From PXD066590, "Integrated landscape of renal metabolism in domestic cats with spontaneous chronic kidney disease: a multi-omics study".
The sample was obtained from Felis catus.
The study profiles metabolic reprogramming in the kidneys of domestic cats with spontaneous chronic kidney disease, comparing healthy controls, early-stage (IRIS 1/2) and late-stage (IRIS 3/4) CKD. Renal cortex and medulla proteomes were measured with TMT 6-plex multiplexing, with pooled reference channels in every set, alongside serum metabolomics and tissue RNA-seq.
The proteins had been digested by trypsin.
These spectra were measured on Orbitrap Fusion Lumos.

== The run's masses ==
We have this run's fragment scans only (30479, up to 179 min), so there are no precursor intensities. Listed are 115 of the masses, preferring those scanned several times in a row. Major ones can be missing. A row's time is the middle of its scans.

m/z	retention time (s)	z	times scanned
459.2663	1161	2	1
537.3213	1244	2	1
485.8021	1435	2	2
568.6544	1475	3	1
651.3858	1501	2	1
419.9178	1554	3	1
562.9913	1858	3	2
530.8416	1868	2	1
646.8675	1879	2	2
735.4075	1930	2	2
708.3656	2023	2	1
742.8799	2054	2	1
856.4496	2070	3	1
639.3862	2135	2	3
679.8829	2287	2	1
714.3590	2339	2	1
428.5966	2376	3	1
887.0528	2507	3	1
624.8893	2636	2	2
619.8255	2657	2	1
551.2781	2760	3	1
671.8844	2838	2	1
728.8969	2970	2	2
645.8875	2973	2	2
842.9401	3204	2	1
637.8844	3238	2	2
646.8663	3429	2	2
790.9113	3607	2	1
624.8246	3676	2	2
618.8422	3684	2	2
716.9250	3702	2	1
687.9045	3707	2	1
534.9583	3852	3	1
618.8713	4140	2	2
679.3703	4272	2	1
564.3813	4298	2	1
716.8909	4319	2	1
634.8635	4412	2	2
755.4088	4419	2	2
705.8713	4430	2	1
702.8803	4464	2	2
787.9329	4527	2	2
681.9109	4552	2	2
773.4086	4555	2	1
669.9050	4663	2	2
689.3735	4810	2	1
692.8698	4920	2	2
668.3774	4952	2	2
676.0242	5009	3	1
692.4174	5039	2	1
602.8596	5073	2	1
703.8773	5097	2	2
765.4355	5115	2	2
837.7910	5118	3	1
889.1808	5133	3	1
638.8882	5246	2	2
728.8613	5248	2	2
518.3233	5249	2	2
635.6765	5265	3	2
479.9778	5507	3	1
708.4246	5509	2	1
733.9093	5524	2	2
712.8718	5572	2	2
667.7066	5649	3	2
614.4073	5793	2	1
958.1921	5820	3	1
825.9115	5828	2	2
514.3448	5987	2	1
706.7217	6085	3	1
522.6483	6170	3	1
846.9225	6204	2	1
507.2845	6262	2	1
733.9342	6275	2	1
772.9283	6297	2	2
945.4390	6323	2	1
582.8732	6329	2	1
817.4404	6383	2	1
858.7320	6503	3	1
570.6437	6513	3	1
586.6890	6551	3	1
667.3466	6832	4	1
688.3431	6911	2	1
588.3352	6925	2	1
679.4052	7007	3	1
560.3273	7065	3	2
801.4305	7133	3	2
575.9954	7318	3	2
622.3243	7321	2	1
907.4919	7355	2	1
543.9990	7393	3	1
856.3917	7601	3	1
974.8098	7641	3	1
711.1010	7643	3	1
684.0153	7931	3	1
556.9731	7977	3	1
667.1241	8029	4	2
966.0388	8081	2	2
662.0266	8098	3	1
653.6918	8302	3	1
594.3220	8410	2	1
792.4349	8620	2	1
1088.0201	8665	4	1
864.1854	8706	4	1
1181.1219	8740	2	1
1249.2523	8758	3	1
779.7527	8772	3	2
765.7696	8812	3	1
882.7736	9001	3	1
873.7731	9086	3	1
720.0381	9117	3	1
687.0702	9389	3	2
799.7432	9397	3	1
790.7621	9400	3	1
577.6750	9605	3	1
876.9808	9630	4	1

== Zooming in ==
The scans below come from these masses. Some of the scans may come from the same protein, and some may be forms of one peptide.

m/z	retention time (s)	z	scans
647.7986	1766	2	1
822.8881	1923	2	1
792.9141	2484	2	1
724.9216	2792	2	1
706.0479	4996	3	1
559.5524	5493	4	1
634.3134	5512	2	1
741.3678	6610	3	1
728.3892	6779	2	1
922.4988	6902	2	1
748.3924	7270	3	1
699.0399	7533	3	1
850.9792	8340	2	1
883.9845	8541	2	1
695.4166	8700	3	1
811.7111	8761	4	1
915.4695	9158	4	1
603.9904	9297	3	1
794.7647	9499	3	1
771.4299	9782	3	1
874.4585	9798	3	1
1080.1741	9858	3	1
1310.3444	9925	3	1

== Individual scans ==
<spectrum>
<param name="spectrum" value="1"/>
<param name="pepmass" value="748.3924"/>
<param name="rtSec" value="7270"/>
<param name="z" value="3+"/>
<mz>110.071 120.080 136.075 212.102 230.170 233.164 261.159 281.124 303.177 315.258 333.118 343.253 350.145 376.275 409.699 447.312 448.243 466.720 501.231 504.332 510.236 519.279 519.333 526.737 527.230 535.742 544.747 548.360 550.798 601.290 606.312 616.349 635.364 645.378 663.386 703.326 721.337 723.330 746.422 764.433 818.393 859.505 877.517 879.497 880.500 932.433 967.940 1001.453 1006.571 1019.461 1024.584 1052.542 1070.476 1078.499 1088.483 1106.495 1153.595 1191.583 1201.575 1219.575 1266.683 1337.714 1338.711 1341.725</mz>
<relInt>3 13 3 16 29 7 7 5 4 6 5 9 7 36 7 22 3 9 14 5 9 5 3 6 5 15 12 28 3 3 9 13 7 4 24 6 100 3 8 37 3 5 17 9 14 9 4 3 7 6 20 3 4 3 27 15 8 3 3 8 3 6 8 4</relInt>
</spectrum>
Candidate: (tmt)-MSASDPNSSIFLTDTAK(tmt) (very strong, 99%)
Protein: Tryptophan--tRNA ligase, cytoplasmic (WARS1, A0ABI7XNA1)
Fragment annotation: imm(F) = 120.080 | internal-PN = 212.102 | whole tag = 230.170 | internal-IF-CO = 233.164 | internal-IF = 261.159 | y1 = 376.275 | y2 = 447.312 | b2 = 448.243 | b3 = 519.279 | y3 = 548.360 | b4 = 606.312 | y4-H2O = 645.378 | y4 = 663.386 | b5-H2O = 703.326 | b5 = 721.337 | y5-H2O = 746.422 | y5 = 764.433 | b6 = 818.393 | y6-H2O = 859.505 | y6 = 877.517 | b7 = 932.433 | b8-H2O = 1001.453 | y7-H2O = 1006.571 | b8 = 1019.461 | y7 = 1024.584 | a9 = 1078.499 | b9-H2O = 1088.483 | b9 = 1106.495 | a10 = 1191.583 | b10-H2O = 1201.575 | b10 = 1219.575

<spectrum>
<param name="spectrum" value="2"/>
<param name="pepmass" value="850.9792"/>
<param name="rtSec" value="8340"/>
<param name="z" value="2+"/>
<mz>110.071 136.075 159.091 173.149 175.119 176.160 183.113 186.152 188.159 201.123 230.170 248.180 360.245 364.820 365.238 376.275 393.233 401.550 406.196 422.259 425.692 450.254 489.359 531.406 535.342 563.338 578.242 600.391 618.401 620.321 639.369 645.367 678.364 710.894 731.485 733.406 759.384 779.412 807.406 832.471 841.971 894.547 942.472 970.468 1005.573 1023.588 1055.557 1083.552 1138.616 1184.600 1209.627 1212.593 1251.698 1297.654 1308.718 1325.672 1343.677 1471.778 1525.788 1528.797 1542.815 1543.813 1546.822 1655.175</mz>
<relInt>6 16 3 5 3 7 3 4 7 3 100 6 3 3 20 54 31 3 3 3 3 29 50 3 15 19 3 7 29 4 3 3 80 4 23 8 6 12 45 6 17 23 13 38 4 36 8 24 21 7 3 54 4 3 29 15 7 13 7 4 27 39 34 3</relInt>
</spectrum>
Candidate: (tmt)-YGIDEYLELK(tmt) (very strong, 99%)
Protein: Succinate-semialdehyde dehydrogenase (ALDH5A1, A0ABI7ZDB1)
Fragment annotation: imm(Y) = 136.075 | whole tag = 230.170 | a1 = 365.238 | y1 = 376.275 | b1 = 393.233 | internal-EYL = 406.196 | a2 = 422.259 | b2 = 450.254 | y2 = 489.359 | a3 = 535.342 | b3 = 563.338 | y3-H2O = 600.391 | y3 = 618.401 | b4 = 678.364 | y4 = 731.485 | a5 = 779.412 | b5 = 807.406 | p-H2O^2+ = 841.971 | y5 = 894.547 | a6 = 942.472 | b6 = 970.468 | y6-H2O = 1005.573 | y6 = 1023.588 | a7 = 1055.557 | b7 = 1083.552 | y7 = 1138.616 | a8 = 1184.600 | b8 = 1212.593 | y8 = 1251.698 | y9 = 1308.718 | b9 = 1325.672

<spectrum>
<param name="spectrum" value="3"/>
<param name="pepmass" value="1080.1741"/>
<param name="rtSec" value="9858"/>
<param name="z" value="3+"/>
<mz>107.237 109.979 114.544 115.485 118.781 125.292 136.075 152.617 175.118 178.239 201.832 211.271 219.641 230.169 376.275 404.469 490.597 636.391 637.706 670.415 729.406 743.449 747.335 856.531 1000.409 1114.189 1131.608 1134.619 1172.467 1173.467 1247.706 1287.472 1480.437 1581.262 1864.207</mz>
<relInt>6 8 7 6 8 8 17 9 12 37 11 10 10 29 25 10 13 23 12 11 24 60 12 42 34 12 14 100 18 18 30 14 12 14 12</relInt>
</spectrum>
Candidate: (tmt)-LLASEIYDILQSSSMADGDSYNEMNSR (strong, 90%)
Protein: Armadillo repeat-containing protein 1 (ARMC1, A0ABI7WBX9)
Fragment annotation: imm(Y) = 136.075 | y1 = 175.118 | whole tag = 230.169 | b5 = 743.449 | b6 = 856.531 | y8 = 1000.409 | b8 = 1134.619 | y10 = 1172.467 | y10 isotope = 1173.467 | b9 = 1247.706 | y11 = 1287.472

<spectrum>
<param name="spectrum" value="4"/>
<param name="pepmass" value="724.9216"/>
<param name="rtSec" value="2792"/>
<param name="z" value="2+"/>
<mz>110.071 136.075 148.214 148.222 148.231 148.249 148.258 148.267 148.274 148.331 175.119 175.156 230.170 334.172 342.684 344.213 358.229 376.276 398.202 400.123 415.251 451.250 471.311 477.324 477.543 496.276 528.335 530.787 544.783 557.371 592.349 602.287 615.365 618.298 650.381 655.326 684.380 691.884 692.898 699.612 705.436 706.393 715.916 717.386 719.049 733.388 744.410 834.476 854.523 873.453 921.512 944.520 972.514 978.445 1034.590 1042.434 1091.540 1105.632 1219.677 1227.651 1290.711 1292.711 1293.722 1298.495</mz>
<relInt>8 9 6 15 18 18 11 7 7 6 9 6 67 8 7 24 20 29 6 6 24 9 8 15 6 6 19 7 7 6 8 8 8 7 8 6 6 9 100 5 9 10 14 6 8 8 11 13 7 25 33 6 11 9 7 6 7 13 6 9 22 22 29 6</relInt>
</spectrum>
Candidate: (tmt)-NALSEEVTK(tmt) (very strong, 99%)
Protein: Dehydrogenase/reductase 7 (DHRS7, A0ABI7ZD10)
Fragment annotation: whole tag = 230.170 | b1 = 344.213 | y1 = 376.276 | b2 = 415.251 | y2 = 477.324 | b3 = 528.335 | b4 = 615.365 | y4 = 705.436 | p-H2O^2+ = 715.916 | b5 = 744.410 | y5 = 834.476 | b6 = 873.453 | y6 = 921.512 | a7 = 944.520 | b7 = 972.514 | y7 = 1034.590 | y8 = 1105.632

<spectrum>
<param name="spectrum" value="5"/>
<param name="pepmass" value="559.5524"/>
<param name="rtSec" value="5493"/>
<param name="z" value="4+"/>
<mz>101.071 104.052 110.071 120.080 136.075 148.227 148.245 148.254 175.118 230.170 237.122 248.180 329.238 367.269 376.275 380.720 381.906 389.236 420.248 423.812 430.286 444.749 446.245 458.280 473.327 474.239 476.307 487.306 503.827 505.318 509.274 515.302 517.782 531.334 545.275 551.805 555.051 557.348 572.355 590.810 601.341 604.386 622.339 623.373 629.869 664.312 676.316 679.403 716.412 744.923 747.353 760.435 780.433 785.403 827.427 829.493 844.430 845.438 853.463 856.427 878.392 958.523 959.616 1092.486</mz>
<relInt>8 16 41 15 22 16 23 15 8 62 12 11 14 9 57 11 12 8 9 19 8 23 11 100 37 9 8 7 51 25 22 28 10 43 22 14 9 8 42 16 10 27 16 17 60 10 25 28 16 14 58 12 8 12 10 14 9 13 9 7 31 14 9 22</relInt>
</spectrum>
Candidate: (tmt)-EDAMAMVDHC(cam)LK(tmt)K(tmt) (very strong, 99%)
Protein: Matrin 3 (MATR3, A0ABI7ZM62)
Fragment annotation: imm(M) = 104.052 | imm(H) = 110.071 | whole tag = 230.170 | y2^2+ = 367.269 | y1 = 376.275 | y5^3+ = 381.906 | y6^3+ = 420.248 | y3^2+ = 423.812 | a2 = 446.245 | b2 = 474.239 | y4^2+ = 503.827 | b3 = 545.275 | p-H2O^4+ = 555.051 | y5^2+ = 572.355 | y6^2+ = 629.869 | b4 = 676.316 | y7^2+ = 679.403 | y8^2+ = 744.923 | b5 = 747.353 | b6 = 878.392 | b8 = 1092.486

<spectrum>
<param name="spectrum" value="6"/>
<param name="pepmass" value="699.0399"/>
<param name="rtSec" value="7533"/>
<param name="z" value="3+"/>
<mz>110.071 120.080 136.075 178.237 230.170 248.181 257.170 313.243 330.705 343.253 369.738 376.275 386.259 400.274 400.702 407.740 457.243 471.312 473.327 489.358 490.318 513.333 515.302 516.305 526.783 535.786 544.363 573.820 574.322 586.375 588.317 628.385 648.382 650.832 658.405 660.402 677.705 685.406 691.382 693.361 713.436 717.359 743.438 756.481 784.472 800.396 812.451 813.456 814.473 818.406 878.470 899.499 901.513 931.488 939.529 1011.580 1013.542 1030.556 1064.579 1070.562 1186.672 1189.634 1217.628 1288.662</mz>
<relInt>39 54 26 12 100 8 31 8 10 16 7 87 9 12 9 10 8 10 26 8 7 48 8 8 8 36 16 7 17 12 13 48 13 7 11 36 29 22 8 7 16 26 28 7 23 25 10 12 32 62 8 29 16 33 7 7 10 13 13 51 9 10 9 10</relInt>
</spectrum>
Candidate: (tmt)-LGLN(deam)GVDNGFAM(ox)FHK(tmt) (very strong, 98%)
Protein: Acyl-coenzyme A oxidase (ACOX3, A0ABI7Z2U2)
Fragment annotation: imm(H) = 110.071 | imm(F) = 120.080 | whole tag = 230.170 | y2^2+ = 257.170 | y3^2+ = 330.705 | b1 = 343.253 | y1 = 376.275 | b2 = 400.274 | y2 = 513.333 | b4 = 628.385 | y3 = 660.402 | p-CH4SO^3+ = 677.705 | b5 = 685.406 | p-NH3^3+ = 693.361 | y4-CH4SO = 743.438 | a6 = 756.481 | b6 = 784.472 | y5-CH4SO = 814.473 | y5 = 878.470 | b7 = 899.499 | b8 = 1013.542 | b9 = 1070.562 | a10 = 1189.634 | b10 = 1217.628 | b11 = 1288.662

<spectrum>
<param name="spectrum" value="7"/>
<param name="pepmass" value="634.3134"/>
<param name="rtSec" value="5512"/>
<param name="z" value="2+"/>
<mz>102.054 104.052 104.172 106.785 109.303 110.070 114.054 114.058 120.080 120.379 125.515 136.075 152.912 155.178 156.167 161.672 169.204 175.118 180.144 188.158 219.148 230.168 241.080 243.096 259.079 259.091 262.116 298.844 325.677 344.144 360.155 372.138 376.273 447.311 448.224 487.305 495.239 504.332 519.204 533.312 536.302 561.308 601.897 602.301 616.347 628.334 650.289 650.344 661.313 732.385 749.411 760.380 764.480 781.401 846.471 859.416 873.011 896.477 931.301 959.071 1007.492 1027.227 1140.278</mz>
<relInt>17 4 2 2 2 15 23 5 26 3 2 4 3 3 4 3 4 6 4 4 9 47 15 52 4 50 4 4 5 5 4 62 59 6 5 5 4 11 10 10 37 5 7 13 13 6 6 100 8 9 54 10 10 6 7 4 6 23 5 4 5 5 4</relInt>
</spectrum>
Candidate: (ac)-AEEFVNC(cam)K(tmt) (very strong, 99%)
Protein: Glutaredoxin-1 (GLRX, A0ABI7WSP4)
Fragment annotation: imm(E) = 102.054 | b1 = 114.054 | imm(F) = 120.080 | whole tag = 230.168 | internal-EE-H2O = 241.080 | b2 = 243.096 | internal-EE = 259.091 | a3 = 344.144 | b3 = 372.138 | y1 = 376.273 | b4 = 519.204 | y2 = 536.302 | y3 = 650.344 | y4-NH3 = 732.385 | y4 = 749.411 | y5 = 896.477

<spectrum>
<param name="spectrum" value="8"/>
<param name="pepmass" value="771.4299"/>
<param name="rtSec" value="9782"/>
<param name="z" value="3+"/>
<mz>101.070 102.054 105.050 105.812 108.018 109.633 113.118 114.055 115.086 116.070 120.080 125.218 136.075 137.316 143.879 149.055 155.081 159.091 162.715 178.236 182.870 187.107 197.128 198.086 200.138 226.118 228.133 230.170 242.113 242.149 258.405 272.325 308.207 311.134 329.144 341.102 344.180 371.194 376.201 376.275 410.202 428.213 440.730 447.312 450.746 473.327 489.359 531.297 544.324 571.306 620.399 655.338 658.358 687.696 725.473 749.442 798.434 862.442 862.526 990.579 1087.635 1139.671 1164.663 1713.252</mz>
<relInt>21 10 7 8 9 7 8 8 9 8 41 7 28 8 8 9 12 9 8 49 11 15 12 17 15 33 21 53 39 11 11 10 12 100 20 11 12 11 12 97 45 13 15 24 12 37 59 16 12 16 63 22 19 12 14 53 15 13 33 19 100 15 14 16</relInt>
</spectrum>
Candidate: (ac)-AQSVNITELNLPQLEMLK(tmt) (very strong, 99%)
Protein: Prefoldin subunit 5 (PFDN5, A0ABI7ZA29)
Fragment annotation: imm(Q) = 101.070 | imm(E) = 102.054 | b1 = 114.055 | internal-SV = 187.107 | internal-NI-CO = 200.138 | internal-PQ = 226.118 | internal-NI = 228.133 | whole tag = 230.170 | b2 = 242.113 | internal-QL = 242.149 | b3-H2O = 311.134 | b3 = 329.144 | internal-ITE = 344.180 | internal-QLE = 371.194 | y1 = 376.275 | b4-H2O = 410.202 | b4 = 428.213 | y2 = 489.359 | y7^2+ = 544.324 | y3 = 620.399 | b6 = 655.338 | y4 = 749.442 | y5 = 862.526 | y6 = 990.579 | y7 = 1087.635

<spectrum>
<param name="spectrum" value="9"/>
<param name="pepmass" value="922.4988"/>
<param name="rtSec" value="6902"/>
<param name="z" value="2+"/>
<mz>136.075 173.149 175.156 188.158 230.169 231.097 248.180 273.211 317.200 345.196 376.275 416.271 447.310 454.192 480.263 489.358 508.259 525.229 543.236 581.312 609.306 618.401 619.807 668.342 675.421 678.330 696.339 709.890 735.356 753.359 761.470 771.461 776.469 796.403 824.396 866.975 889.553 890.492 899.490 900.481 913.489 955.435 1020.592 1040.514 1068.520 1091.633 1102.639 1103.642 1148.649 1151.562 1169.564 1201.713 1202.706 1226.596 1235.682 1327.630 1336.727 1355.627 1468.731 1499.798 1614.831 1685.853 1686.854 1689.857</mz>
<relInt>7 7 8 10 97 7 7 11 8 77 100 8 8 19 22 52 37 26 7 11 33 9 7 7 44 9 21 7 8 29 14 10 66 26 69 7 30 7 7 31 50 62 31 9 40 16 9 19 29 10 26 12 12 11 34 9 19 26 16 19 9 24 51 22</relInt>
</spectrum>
Candidate: (tmt)-DYTSGAMLTGELK(tmt) (very strong, 99%)
Protein: Tryptophan--tRNA ligase, cytoplasmic (WARS1, A0ABI7XNA1)
Fragment annotation: imm(Y) = 136.075 | whole tag = 230.169 | a1 = 317.200 | b1 = 345.196 | y1 = 376.275 | a2 = 480.263 | y2 = 489.358 | b2 = 508.259 | a3 = 581.312 | b3 = 609.306 | y3 = 618.401 | a4 = 668.342 | y4 = 675.421 | b4-H2O = 678.330 | b4 = 696.339 | b5-H2O = 735.356 | b5 = 753.359 | y5 = 776.469 | a6 = 796.403 | b6 = 824.396 | y6 = 889.553 | p-H2O^2+ = 913.489 | b7 = 955.435 | y7 = 1020.592 | b8 = 1068.520 | y8 = 1091.633 | y9 = 1148.649 | b9-H2O = 1151.562 | b9 = 1169.564 | b10 = 1226.596 | y10 = 1235.682 | a11 = 1327.630 | y11 = 1336.727 | b11 = 1355.627 | y12 = 1499.798

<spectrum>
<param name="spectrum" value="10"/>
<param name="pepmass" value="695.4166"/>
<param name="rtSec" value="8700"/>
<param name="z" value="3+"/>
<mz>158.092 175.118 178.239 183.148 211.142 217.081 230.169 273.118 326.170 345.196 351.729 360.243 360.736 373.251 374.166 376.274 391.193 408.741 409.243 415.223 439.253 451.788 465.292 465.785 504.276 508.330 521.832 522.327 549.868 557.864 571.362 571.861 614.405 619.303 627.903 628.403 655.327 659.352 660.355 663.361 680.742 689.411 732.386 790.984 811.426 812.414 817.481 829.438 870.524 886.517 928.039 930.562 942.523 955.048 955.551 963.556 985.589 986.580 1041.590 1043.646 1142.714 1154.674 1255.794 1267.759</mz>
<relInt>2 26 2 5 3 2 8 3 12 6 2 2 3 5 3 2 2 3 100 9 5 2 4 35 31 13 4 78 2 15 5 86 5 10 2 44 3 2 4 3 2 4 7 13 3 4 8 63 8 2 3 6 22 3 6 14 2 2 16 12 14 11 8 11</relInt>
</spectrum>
Candidate: (tmt)-DK(tmt)DILVLPLDLTDR (very strong, 99%)
Protein: Dehydrogenase/reductase 7 (DHRS7, A0ABI7ZD10)
Fragment annotation: y1-NH3 = 158.092 | y1 = 175.118 | internal-LP-CO = 183.148 | internal-LP = 211.142 | internal-TD = 217.081 | whole tag = 230.169 | y2-NH3 = 273.118 | internal-PLD = 326.170 | b1 = 345.196 | b2^2+ = 351.729 | y3-NH3 = 374.166 | y3 = 391.193 | b3^2+ = 409.243 | y7^2+ = 415.223 | internal-LPLD = 439.253 | b4^2+ = 465.785 | y4 = 504.276 | b5^2+ = 522.327 | b6^2+ = 571.861 | y5 = 619.303 | b7^2+ = 628.403 | internal-PLDLTD = 655.327 | p-H2O^3+ = 689.411 | y6 = 732.386 | b10^2+ = 790.984 | y7-H2O = 811.426 | y7-NH3 = 812.414 | b3 = 817.481 | y7 = 829.438 | y13^2+ = 870.524 | b4 = 930.562 | y8 = 942.523 | y9 = 1041.590 | b5 = 1043.646 | b6 = 1142.714 | y10 = 1154.674 | b7 = 1255.794 | y11 = 1267.759

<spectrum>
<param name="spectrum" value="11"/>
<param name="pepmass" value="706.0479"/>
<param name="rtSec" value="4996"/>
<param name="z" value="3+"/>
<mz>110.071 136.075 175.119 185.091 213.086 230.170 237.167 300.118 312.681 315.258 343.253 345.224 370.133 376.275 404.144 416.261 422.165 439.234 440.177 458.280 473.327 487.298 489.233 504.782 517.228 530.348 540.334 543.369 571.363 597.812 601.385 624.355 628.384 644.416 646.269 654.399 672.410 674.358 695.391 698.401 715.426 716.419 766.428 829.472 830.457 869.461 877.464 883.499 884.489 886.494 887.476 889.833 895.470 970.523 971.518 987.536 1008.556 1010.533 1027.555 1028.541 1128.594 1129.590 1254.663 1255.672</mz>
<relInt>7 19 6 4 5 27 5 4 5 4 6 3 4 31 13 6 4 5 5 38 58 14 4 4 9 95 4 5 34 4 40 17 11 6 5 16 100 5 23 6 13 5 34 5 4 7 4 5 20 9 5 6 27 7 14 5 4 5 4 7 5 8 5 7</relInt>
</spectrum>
Candidate: (tmt)-LDITPN(deam)SGTTGNNAGPK(tmt) (strong, 95%)
Protein: N-myc downstream-regulated gene 1 protein (NDRG1, A0ABI7WCY6)
Fragment annotation: internal-PN(deam)-CO = 185.091 | internal-PN(deam) = 213.086 | whole tag = 230.170 | y2^2+ = 237.167 | internal-PN(deam)S = 300.118 | a1 = 315.258 | b1 = 343.253 | y1 = 376.275 | b2 = 458.280 | y2 = 473.327 | y3 = 530.348 | a3 = 543.369 | b3 = 571.363 | y4 = 601.385 | a4 = 644.416 | b4-H2O = 654.399 | b4 = 672.410 | y5-NH3 = 698.401 | y5 = 715.426 | y6 = 829.472 | y7-NH3 = 869.461 | b6 = 884.489 | y7 = 886.494 | b7 = 971.518 | y8 = 987.536 | b8-H2O = 1010.533 | b8 = 1028.541 | b9 = 1129.590

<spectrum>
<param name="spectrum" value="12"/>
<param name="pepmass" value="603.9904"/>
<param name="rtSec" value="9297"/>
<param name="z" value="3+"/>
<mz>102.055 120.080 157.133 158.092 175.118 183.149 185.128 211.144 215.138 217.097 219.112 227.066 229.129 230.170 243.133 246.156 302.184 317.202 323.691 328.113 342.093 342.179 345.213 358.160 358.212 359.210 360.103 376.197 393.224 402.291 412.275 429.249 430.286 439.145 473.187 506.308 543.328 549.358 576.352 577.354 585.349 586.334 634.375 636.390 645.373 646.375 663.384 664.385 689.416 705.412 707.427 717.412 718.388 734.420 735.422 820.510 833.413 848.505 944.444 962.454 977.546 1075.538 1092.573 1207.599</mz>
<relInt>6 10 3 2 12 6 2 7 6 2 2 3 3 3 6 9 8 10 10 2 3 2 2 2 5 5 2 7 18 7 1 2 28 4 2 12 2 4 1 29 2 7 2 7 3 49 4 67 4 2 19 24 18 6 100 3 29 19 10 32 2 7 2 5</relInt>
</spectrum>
Candidate: (tmt)-SIFSALEDDPLFAR (very strong, 99%)
Protein: Acyl-coenzyme A oxidase (ACOX3, A0ABI7Z2U2)
Fragment annotation: imm(E) = 102.055 | imm(F) = 120.080 | internal-AL-CO = 157.133 | y1-NH3 = 158.092 | y1 = 175.118 | internal-PL-CO = 183.149 | internal-AL = 185.128 | internal-PL = 211.144 | internal-LE-CO = 215.138 | internal-FA = 219.112 | y2-NH3 = 229.129 | whole tag = 230.170 | internal-LE = 243.133 | y2 = 246.156 | y5^2+ = 302.184 | b1 = 317.202 | internal-DDP = 328.113 | internal-EDD-H2O = 342.093 | internal-LED = 358.160 | internal-PLF = 358.212 | internal-EDD = 360.103 | y3-NH3 = 376.197 | y3 = 393.224 | a2 = 402.291 | b2-H2O = 412.275 | internal-PLFA = 429.249 | b2 = 430.286 | internal-LEDD = 473.187 | y4 = 506.308 | a3 = 549.358 | b3 = 577.354 | y5-NH3 = 586.334 | a4 = 636.390 | b4-H2O = 646.375 | b4 = 664.385 | a5 = 707.427 | b5-H2O = 717.412 | y6 = 718.388 | b5 = 735.422 | a6 = 820.510 | y7 = 833.413 | b6 = 848.505 | y8-H2O = 944.444 | y8 = 962.454 | b7 = 977.546 | y9 = 1075.538 | b8 = 1092.573 | b9 = 1207.599

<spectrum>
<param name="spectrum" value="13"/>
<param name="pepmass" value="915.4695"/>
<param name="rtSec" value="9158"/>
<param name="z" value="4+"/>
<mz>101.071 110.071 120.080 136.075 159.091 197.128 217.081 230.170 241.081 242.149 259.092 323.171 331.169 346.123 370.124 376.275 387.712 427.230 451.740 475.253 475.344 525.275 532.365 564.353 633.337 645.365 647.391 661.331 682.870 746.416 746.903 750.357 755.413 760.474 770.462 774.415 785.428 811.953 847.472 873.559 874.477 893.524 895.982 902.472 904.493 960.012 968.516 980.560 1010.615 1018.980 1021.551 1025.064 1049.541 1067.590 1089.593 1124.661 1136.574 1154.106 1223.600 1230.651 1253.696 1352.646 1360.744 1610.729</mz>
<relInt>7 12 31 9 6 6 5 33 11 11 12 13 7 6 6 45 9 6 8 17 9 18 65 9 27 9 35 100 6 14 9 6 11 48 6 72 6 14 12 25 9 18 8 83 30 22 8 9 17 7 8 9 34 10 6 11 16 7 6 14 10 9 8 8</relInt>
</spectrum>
Candidate: (tmt)-GMGWIQFSSEEELQNALQQENHIIDGVK(tmt) (very strong, 99%)
Protein: SRA stem-loop interacting RNA binding protein (SLIRP, A0ABI7XXB9)
Fragment annotation: imm(Q) = 101.071 | imm(H) = 110.071 | imm(F) = 120.080 | imm(W) = 159.091 | internal-SE = 217.081 | whole tag = 230.170 | internal-EE-H2O = 241.081 | internal-IQ = 242.149 | internal-EE = 259.092 | internal-SEE = 346.123 | y1 = 376.275 | internal-LQNA = 427.230 | b3 = 475.253 | y2 = 475.344 | y3 = 532.365 | a4 = 633.337 | y4 = 647.391 | b4 = 661.331 | y10-NH3^2+ = 682.870 | a5 = 746.416 | y11-NH3^2+ = 746.903 | y11^2+ = 755.413 | y5 = 760.474 | b5 = 774.415 | y12^2+ = 811.953 | y13^2+ = 847.472 | y6 = 873.559 | a6 = 874.477 | y14-NH3^2+ = 895.982 | b6 = 902.472 | y14^2+ = 904.493 | y15-NH3^2+ = 960.012 | y15^2+ = 968.516 | y7 = 1010.615 | a7 = 1021.551 | y16^2+ = 1025.064 | b7 = 1049.541 | y17^2+ = 1089.593 | y8 = 1124.661 | b8 = 1136.574 | y18^2+ = 1154.106 | b9 = 1223.600 | y9 = 1253.696 | b10 = 1352.646 | b12 = 1610.729

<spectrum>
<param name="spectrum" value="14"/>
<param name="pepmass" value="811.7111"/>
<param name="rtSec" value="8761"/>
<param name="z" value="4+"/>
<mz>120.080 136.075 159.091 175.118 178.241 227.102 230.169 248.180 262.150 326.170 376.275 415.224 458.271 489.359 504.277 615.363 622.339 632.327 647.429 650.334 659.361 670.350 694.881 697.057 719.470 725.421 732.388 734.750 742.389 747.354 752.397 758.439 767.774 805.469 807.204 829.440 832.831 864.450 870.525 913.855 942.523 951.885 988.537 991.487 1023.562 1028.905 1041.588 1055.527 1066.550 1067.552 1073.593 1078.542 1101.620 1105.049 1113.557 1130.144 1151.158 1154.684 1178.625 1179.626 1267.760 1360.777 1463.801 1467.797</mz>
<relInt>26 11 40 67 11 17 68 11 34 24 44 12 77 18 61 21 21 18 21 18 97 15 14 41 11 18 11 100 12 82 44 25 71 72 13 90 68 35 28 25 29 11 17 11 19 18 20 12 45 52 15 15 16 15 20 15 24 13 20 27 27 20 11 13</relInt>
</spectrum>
Candidate: (tmt)-C(cam)LEN(deam)GNLK(tmt)DK(tmt)DILVLPLDLTDR selected as M+1 (strong, 90%)
Protein: Dehydrogenase/reductase 7 (DHRS7, A0ABI7ZD10)
Fragment annotation: y1 = 175.118 | whole tag = 230.169 | internal-PLD = 326.170 | y7^2+ = 415.224 | y4 = 504.277 | b3 = 632.327 | b11^3+ = 659.361 | b8^2+ = 694.881 | b12^3+ = 697.057 | y6 = 732.388 | b13^3+ = 734.750 | b4 = 747.354 | b9^2+ = 752.397 | b14^3+ = 767.774 | b15^3+ = 805.469 | p-NH3^4+ = 807.204 | y7 = 829.440 | y18^3+ = 832.831 | y13^2+ = 870.525 | b18^3+ = 913.855 | y8 = 942.523 | y21^3+ = 951.885 | b11^2+ = 988.537 | y9 = 1041.588 | b13^2+ = 1101.620 | b14^2+ = 1151.158 | y10 = 1154.684 | y11 = 1267.760

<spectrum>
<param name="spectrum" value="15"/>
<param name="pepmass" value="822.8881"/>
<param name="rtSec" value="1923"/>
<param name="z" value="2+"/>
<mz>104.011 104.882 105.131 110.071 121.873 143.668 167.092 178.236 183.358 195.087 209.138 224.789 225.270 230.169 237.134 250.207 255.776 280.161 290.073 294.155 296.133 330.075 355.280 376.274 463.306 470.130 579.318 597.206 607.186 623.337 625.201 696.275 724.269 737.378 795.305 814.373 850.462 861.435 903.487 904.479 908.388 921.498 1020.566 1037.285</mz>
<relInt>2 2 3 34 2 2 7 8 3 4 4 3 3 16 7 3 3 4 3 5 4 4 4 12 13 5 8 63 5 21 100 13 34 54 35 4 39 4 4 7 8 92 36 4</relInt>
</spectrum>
Candidate: (tmt)-NMMAAC(cam)DPRHGR (weak, 60%)
Protein: Tubulin beta chain (TUBB, A0ABI8A0U8), if the peptide is right
Fragment annotation: imm(H) = 110.071 | whole tag = 230.169 | y6 = 737.378 | p-NH3^2+ = 814.373 | b6 = 908.388

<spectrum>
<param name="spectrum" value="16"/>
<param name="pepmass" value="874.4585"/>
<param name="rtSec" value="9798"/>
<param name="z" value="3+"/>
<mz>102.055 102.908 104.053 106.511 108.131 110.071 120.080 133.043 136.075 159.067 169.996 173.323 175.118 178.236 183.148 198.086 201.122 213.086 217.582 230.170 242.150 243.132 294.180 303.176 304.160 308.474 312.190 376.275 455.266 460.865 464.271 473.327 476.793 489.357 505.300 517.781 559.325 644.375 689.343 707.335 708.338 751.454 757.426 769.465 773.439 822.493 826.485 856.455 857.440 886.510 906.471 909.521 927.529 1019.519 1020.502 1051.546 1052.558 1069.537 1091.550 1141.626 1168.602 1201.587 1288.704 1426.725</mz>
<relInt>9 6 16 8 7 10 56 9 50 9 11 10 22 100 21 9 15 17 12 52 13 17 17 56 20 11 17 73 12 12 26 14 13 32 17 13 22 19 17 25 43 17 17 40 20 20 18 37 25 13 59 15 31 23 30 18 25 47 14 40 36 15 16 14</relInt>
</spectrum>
Candidate: (tmt)-LESPLGTVDFLEAYPDILDQR selected as M+1 (moderate, 80%)
Protein: Acyl-coenzyme A oxidase (ACOX3, A0ABI7Z2U2), if the peptide is right
Fragment annotation: imm(E) = 102.055 | imm(F) = 120.080 | imm(Y) = 136.075 | y1 = 175.118 | whole tag = 230.170 | y2 = 303.176 | b3 = 559.325 | y5 = 644.375 | b5-H2O = 751.454 | b5 = 769.465 | b6 = 826.485 | y7 = 856.455 | b7-H2O = 909.521 | b7 = 927.529 | y8 = 1019.519 | b9 = 1141.626 | y10-H2O = 1201.587 | b10 = 1288.704

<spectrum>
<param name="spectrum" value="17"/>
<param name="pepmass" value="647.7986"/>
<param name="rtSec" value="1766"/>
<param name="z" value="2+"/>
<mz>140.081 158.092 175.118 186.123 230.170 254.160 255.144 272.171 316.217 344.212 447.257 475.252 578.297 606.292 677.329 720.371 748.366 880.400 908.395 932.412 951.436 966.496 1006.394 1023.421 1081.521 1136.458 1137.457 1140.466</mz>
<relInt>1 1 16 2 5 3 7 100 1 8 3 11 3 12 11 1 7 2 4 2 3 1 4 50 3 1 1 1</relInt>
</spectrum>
Candidate: (tmt)-NMMAAC(cam)DPR (very strong, 99%)
Protein: Tubulin beta chain (TUBB, A0ABI8A0U8)
Fragment annotation: y1-NH3 = 158.092 | y1 = 175.118 | whole tag = 230.170 | y2-H2O = 254.160 | y2-NH3 = 255.144 | y2 = 272.171 | a1 = 316.217 | b1 = 344.212 | a2 = 447.257 | b2 = 475.252 | a3 = 578.297 | b3 = 606.292 | b4 = 677.329 | a5 = 720.371 | b5 = 748.366 | a6 = 880.400 | b6 = 908.395 | b7-NH3 = 1006.394 | b7 = 1023.421

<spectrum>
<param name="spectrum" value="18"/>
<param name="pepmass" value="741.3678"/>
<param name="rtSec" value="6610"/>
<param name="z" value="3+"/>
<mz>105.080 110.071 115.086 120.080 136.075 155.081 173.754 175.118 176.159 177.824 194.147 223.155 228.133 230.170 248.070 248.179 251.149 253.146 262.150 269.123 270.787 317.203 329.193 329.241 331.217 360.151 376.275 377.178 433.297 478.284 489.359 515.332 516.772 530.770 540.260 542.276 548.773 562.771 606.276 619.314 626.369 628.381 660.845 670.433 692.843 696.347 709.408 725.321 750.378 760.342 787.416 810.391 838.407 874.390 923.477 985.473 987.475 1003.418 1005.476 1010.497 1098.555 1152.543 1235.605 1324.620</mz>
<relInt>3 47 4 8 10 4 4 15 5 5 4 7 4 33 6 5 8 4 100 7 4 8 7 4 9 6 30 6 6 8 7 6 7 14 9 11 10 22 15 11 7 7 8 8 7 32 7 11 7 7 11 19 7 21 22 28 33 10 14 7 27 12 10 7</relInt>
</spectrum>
Candidate: (tmt)-DM(ox)NPGNLHLFINAYN(deam)SR (very strong, 98%)
Protein: N-myc downstream-regulated gene 1 protein (NDRG1, A0ABI7WCY6)
Fragment annotation: imm(H) = 110.071 | imm(F) = 120.080 | imm(Y) = 136.075 | internal-PG = 155.081 | y1 = 175.118 | internal-LH-CO = 223.155 | internal-NL = 228.133 | whole tag = 230.170 | internal-LH = 251.149 | y2 = 262.150 | internal-NPG = 269.123 | a1 = 317.203 | y3-NH3 = 360.151 | y3 = 377.178 | b3-CH4SO = 542.276 | b8^2+ = 562.771 | b3 = 606.276 | b9^2+ = 619.314 | b10^2+ = 692.843 | b5-CH4SO = 696.347 | y6 = 725.321 | b5 = 760.342 | b6-CH4SO = 810.391 | y7 = 838.407 | b6 = 874.390 | b7-CH4SO = 923.477 | y8 = 985.473 | b7 = 987.475 | y9 = 1098.555 | y10 = 1235.605

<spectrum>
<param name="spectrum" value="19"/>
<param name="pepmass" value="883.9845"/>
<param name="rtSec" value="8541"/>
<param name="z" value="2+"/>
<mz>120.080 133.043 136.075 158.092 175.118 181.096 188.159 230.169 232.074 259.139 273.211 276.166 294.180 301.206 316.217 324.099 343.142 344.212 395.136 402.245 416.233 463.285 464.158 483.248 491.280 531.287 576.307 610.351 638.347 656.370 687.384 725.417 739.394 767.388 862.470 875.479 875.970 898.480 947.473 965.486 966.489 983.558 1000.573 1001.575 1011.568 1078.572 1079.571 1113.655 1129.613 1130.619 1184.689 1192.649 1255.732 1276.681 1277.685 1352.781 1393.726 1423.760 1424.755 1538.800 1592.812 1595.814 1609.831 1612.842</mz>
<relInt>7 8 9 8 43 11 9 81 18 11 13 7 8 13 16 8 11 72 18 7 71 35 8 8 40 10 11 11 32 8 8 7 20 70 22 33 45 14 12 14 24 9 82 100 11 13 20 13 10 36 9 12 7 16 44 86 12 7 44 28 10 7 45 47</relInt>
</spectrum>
Candidate: (tmt)-NFFEPTLLSNVTR (very strong, 99%)
Protein: Succinate-semialdehyde dehydrogenase (ALDH5A1, A0ABI7ZDB1)
Fragment annotation: imm(F) = 120.080 | y1-NH3 = 158.092 | y1 = 175.118 | whole tag = 230.169 | y2-NH3 = 259.139 | y2 = 276.166 | a1 = 316.217 | b1 = 344.212 | a2 = 463.285 | b2 = 491.280 | y5 = 576.307 | a3 = 610.351 | b3 = 638.347 | a4 = 739.394 | b4 = 767.388 | b6-H2O = 947.473 | b6 = 965.486 | y9 = 1000.573 | y9 isotope = 1001.575 | b7 = 1078.572 | y10 = 1129.613 | y11 = 1276.681 | y12 = 1423.760

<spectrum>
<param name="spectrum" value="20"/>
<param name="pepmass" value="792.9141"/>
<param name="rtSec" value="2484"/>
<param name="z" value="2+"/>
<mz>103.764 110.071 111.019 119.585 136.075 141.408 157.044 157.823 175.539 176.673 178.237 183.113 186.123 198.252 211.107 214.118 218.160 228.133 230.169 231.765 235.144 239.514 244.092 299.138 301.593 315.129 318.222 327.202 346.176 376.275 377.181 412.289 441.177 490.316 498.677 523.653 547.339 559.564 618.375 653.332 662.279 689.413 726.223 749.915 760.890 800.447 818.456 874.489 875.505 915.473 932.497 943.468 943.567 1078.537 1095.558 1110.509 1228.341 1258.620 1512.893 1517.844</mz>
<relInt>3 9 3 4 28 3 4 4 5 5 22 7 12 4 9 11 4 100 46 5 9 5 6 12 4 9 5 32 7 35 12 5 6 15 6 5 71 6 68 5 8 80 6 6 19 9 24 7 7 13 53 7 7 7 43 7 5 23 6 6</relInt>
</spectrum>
Candidate: INVYYNEAAGNK(tmt) (very strong, 99%)
Protein: a variant or close relative of Tubulin beta chain (TUBB, A0ABI8A0U8)
Fragment annotation: imm(Y) = 136.075 | internal-NV-CO = 186.123 | b2-NH3 = 211.107 | internal-NV = 214.118 | b2 = 228.133 | whole tag = 230.169 | internal-NE = 244.092 | internal-NEA = 315.129 | b3 = 327.202 | y1 = 376.275 | internal-NVY = 377.181 | internal-YYN = 441.177 | y2 = 490.316 | y3 = 547.339 | y4 = 618.375 | b5 = 653.332 | y5 = 689.413 | y6-H2O = 800.447 | y6 = 818.456 | y7-NH3 = 915.473 | y7 = 932.497 | y8-NH3 = 1078.537 | y8 = 1095.558 | y9 = 1258.620

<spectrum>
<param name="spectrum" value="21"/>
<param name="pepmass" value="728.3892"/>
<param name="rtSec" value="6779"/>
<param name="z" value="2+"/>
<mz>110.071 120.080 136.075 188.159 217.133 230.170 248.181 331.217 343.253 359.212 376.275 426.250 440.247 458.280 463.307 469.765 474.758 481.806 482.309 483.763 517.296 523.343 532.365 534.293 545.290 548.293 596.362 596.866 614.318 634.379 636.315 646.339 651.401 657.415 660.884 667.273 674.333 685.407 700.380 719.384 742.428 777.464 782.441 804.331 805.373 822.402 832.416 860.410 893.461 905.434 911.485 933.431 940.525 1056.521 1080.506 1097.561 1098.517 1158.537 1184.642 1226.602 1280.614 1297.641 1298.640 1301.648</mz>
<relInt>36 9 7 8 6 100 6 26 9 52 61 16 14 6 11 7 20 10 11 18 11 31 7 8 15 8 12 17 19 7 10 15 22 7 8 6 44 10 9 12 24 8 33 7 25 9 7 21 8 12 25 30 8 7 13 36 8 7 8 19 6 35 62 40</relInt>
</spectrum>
Candidate: (tmt)-EWEMQFK(tmt) (very strong, 99%)
Protein: Cytochrome b5 heme-binding domain-containing protein (PGRMC2, A0ABI7XCH6)
Fragment annotation: imm(F) = 120.080 | whole tag = 230.170 | a1 = 331.217 | b1 = 359.212 | y1 = 376.275 | a2 = 517.296 | y2 = 523.343 | b2 = 545.290 | y3-NH3 = 634.379 | a3 = 646.339 | y3 = 651.401 | b3 = 674.333 | p-H2O^2+ = 719.384 | y4 = 782.441 | b4 = 805.373 | a5 = 905.434 | y5 = 911.485 | b5 = 933.431 | b6 = 1080.506 | y6 = 1097.561

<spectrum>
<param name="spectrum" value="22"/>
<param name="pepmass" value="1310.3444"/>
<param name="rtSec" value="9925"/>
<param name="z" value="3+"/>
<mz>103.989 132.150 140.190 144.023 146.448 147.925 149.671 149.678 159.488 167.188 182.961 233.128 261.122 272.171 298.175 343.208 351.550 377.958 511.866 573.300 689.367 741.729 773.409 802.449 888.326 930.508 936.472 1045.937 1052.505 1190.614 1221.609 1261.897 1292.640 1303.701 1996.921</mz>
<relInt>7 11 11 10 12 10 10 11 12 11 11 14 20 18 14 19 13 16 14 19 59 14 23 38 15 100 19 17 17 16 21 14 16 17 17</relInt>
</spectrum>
Candidate: (tmt)-SVASDLQPYLQTLPVTTEIDSFAGIDYSLTEAPR selected as M+2 (strong, 90%)
Protein: Lipopolysaccharide-binding protein (LBP, A0ABI8A2Q5)
Fragment annotation: internal-PY-CO = 233.128 | internal-PY = 261.122 | y2 = 272.171 | internal-PVT = 298.175 | y3 = 343.208 | y5 = 573.300 | b5 = 689.367 | y7 = 773.409 | b6 = 802.449 | b7 = 930.508 | y8 = 936.472 | b9 = 1190.614 | y11 = 1221.609 | y12 = 1292.640 | b10 = 1303.701

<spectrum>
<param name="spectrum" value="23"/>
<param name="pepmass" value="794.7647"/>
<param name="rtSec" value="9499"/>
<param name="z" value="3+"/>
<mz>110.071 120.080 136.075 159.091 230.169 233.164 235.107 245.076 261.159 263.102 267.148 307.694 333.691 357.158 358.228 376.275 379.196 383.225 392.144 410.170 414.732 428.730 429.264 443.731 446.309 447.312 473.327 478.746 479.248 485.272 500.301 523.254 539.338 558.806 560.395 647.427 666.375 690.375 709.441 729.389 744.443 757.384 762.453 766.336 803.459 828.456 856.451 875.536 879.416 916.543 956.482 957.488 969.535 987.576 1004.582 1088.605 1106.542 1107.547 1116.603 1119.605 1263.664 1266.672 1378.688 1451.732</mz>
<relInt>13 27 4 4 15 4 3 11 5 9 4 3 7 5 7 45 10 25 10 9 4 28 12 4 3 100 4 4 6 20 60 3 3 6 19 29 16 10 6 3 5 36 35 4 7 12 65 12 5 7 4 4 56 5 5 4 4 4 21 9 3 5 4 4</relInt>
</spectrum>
Candidate: (tmt)-NFC(cam)DILN(deam)PLDQLGIYK(tmt) (very weak, 25%)
Protein: Peroxisomal biogenesis factor 11 alpha (A0ABI7XD52), if the peptide is right
Fragment annotation: imm(F) = 120.080 | imm(Y) = 136.075 | whole tag = 230.169 | y1 = 376.275 | y2 = 539.338 | y4 = 709.441 | b4 = 766.336 | b5 = 879.416

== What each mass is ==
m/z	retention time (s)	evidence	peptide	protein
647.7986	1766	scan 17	(tmt)-NMMAAC(cam)DPR	TUBB
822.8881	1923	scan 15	(tmt)-NMMAAC(cam)DPRHGR (uncertain)	TUBB, if the peptide is right
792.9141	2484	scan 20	INVYYNEAAGNK(tmt)	a variant or close relative of TUBB
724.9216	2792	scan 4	(tmt)-NALSEEVTK(tmt)	DHRS7
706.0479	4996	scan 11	(tmt)-LDITPN(deam)SGTTGNNAGPK(tmt)	NDRG1
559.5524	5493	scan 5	(tmt)-EDAMAMVDHC(cam)LK(tmt)K(tmt)	MATR3
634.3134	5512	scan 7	(ac)-AEEFVNC(cam)K(tmt)	GLRX
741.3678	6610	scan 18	(tmt)-DM(ox)NPGNLHLFINAYN(deam)SR	NDRG1
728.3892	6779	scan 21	(tmt)-EWEMQFK(tmt)	PGRMC2
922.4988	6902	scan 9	(tmt)-DYTSGAMLTGELK(tmt)	WARS1
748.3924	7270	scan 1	(tmt)-MSASDPNSSIFLTDTAK(tmt)	WARS1
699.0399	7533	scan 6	(tmt)-LGLN(deam)GVDNGFAM(ox)FHK(tmt)	ACOX3
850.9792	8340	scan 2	(tmt)-YGIDEYLELK(tmt)	ALDH5A1
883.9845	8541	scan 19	(tmt)-NFFEPTLLSNVTR	ALDH5A1
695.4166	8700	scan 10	(tmt)-DK(tmt)DILVLPLDLTDR	DHRS7
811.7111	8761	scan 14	(tmt)-C(cam)LEN(deam)GNLK(tmt)DK(tmt)DILVLPLDLTDR selected as M+1	DHRS7
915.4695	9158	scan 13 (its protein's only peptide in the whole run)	(tmt)-GMGWIQFSSEEELQNALQQENHIIDGVK(tmt)	SLIRP (rests on one peptide)
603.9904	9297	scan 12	(tmt)-SIFSALEDDPLFAR	ACOX3
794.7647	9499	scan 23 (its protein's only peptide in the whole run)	(tmt)-NFC(cam)DILN(deam)PLDQLGIYK(tmt) (only a guess)	Peroxisomal biogenesis factor 11 alpha (A0ABI7XD52), if the peptide is right (rests on one peptide)
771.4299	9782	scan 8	(ac)-AQSVNITELNLPQLEMLK(tmt)	PFDN5
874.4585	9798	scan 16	(tmt)-LESPLGTVDFLEAYPDILDQR selected as M+1 (uncertain)	ACOX3, if the peptide is right
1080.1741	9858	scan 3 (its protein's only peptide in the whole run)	(tmt)-LLASEIYDILQSSSMADGDSYNEMNSR	ARMC1 (rests on one peptide)
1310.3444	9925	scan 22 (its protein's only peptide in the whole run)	(tmt)-SVASDLQPYLQTLPVTTEIDSFAGIDYSLTEAPR selected as M+2	LBP (rests on one peptide)

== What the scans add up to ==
- Scans 1 and 9: 2 peptides of Tryptophan--tRNA ligase, cytoplasmic (WARS1, A0ABI7XNA1). These scans cover residues 355-371 and 424-436 of its 476 residues.
- Scans 2 and 19: 2 peptides of Succinate-semialdehyde dehydrogenase (ALDH5A1, A0ABI7ZDB1). These scans cover residues 406-418 and 507-516 of its 523 residues.
- Scans 4, 10 and 14: 3 peptides of Dehydrogenase/reductase 7 (DHRS7, A0ABI7ZD10). These scans cover residues 94-115 and 244-252 of its 339 residues.
- Scans 6 and 12: 2 peptides of Acyl-coenzyme A oxidase (ACOX3, A0ABI7Z2U2). These scans cover residues 50-63 and 251-265 of its 700 residues. Scan 16 may belong here too.
- Scans 11 and 18: 2 peptides of N-myc downstream-regulated gene 1 protein (NDRG1, A0ABI7WCY6). These scans cover residues 267-283 and 411-427 of its 433 residues.
- Scans 17 and 20: 2 peptides of Tubulin beta chain (TUBB, A0ABI8A0U8) or of its close relatives. Scan 15 may belong here too.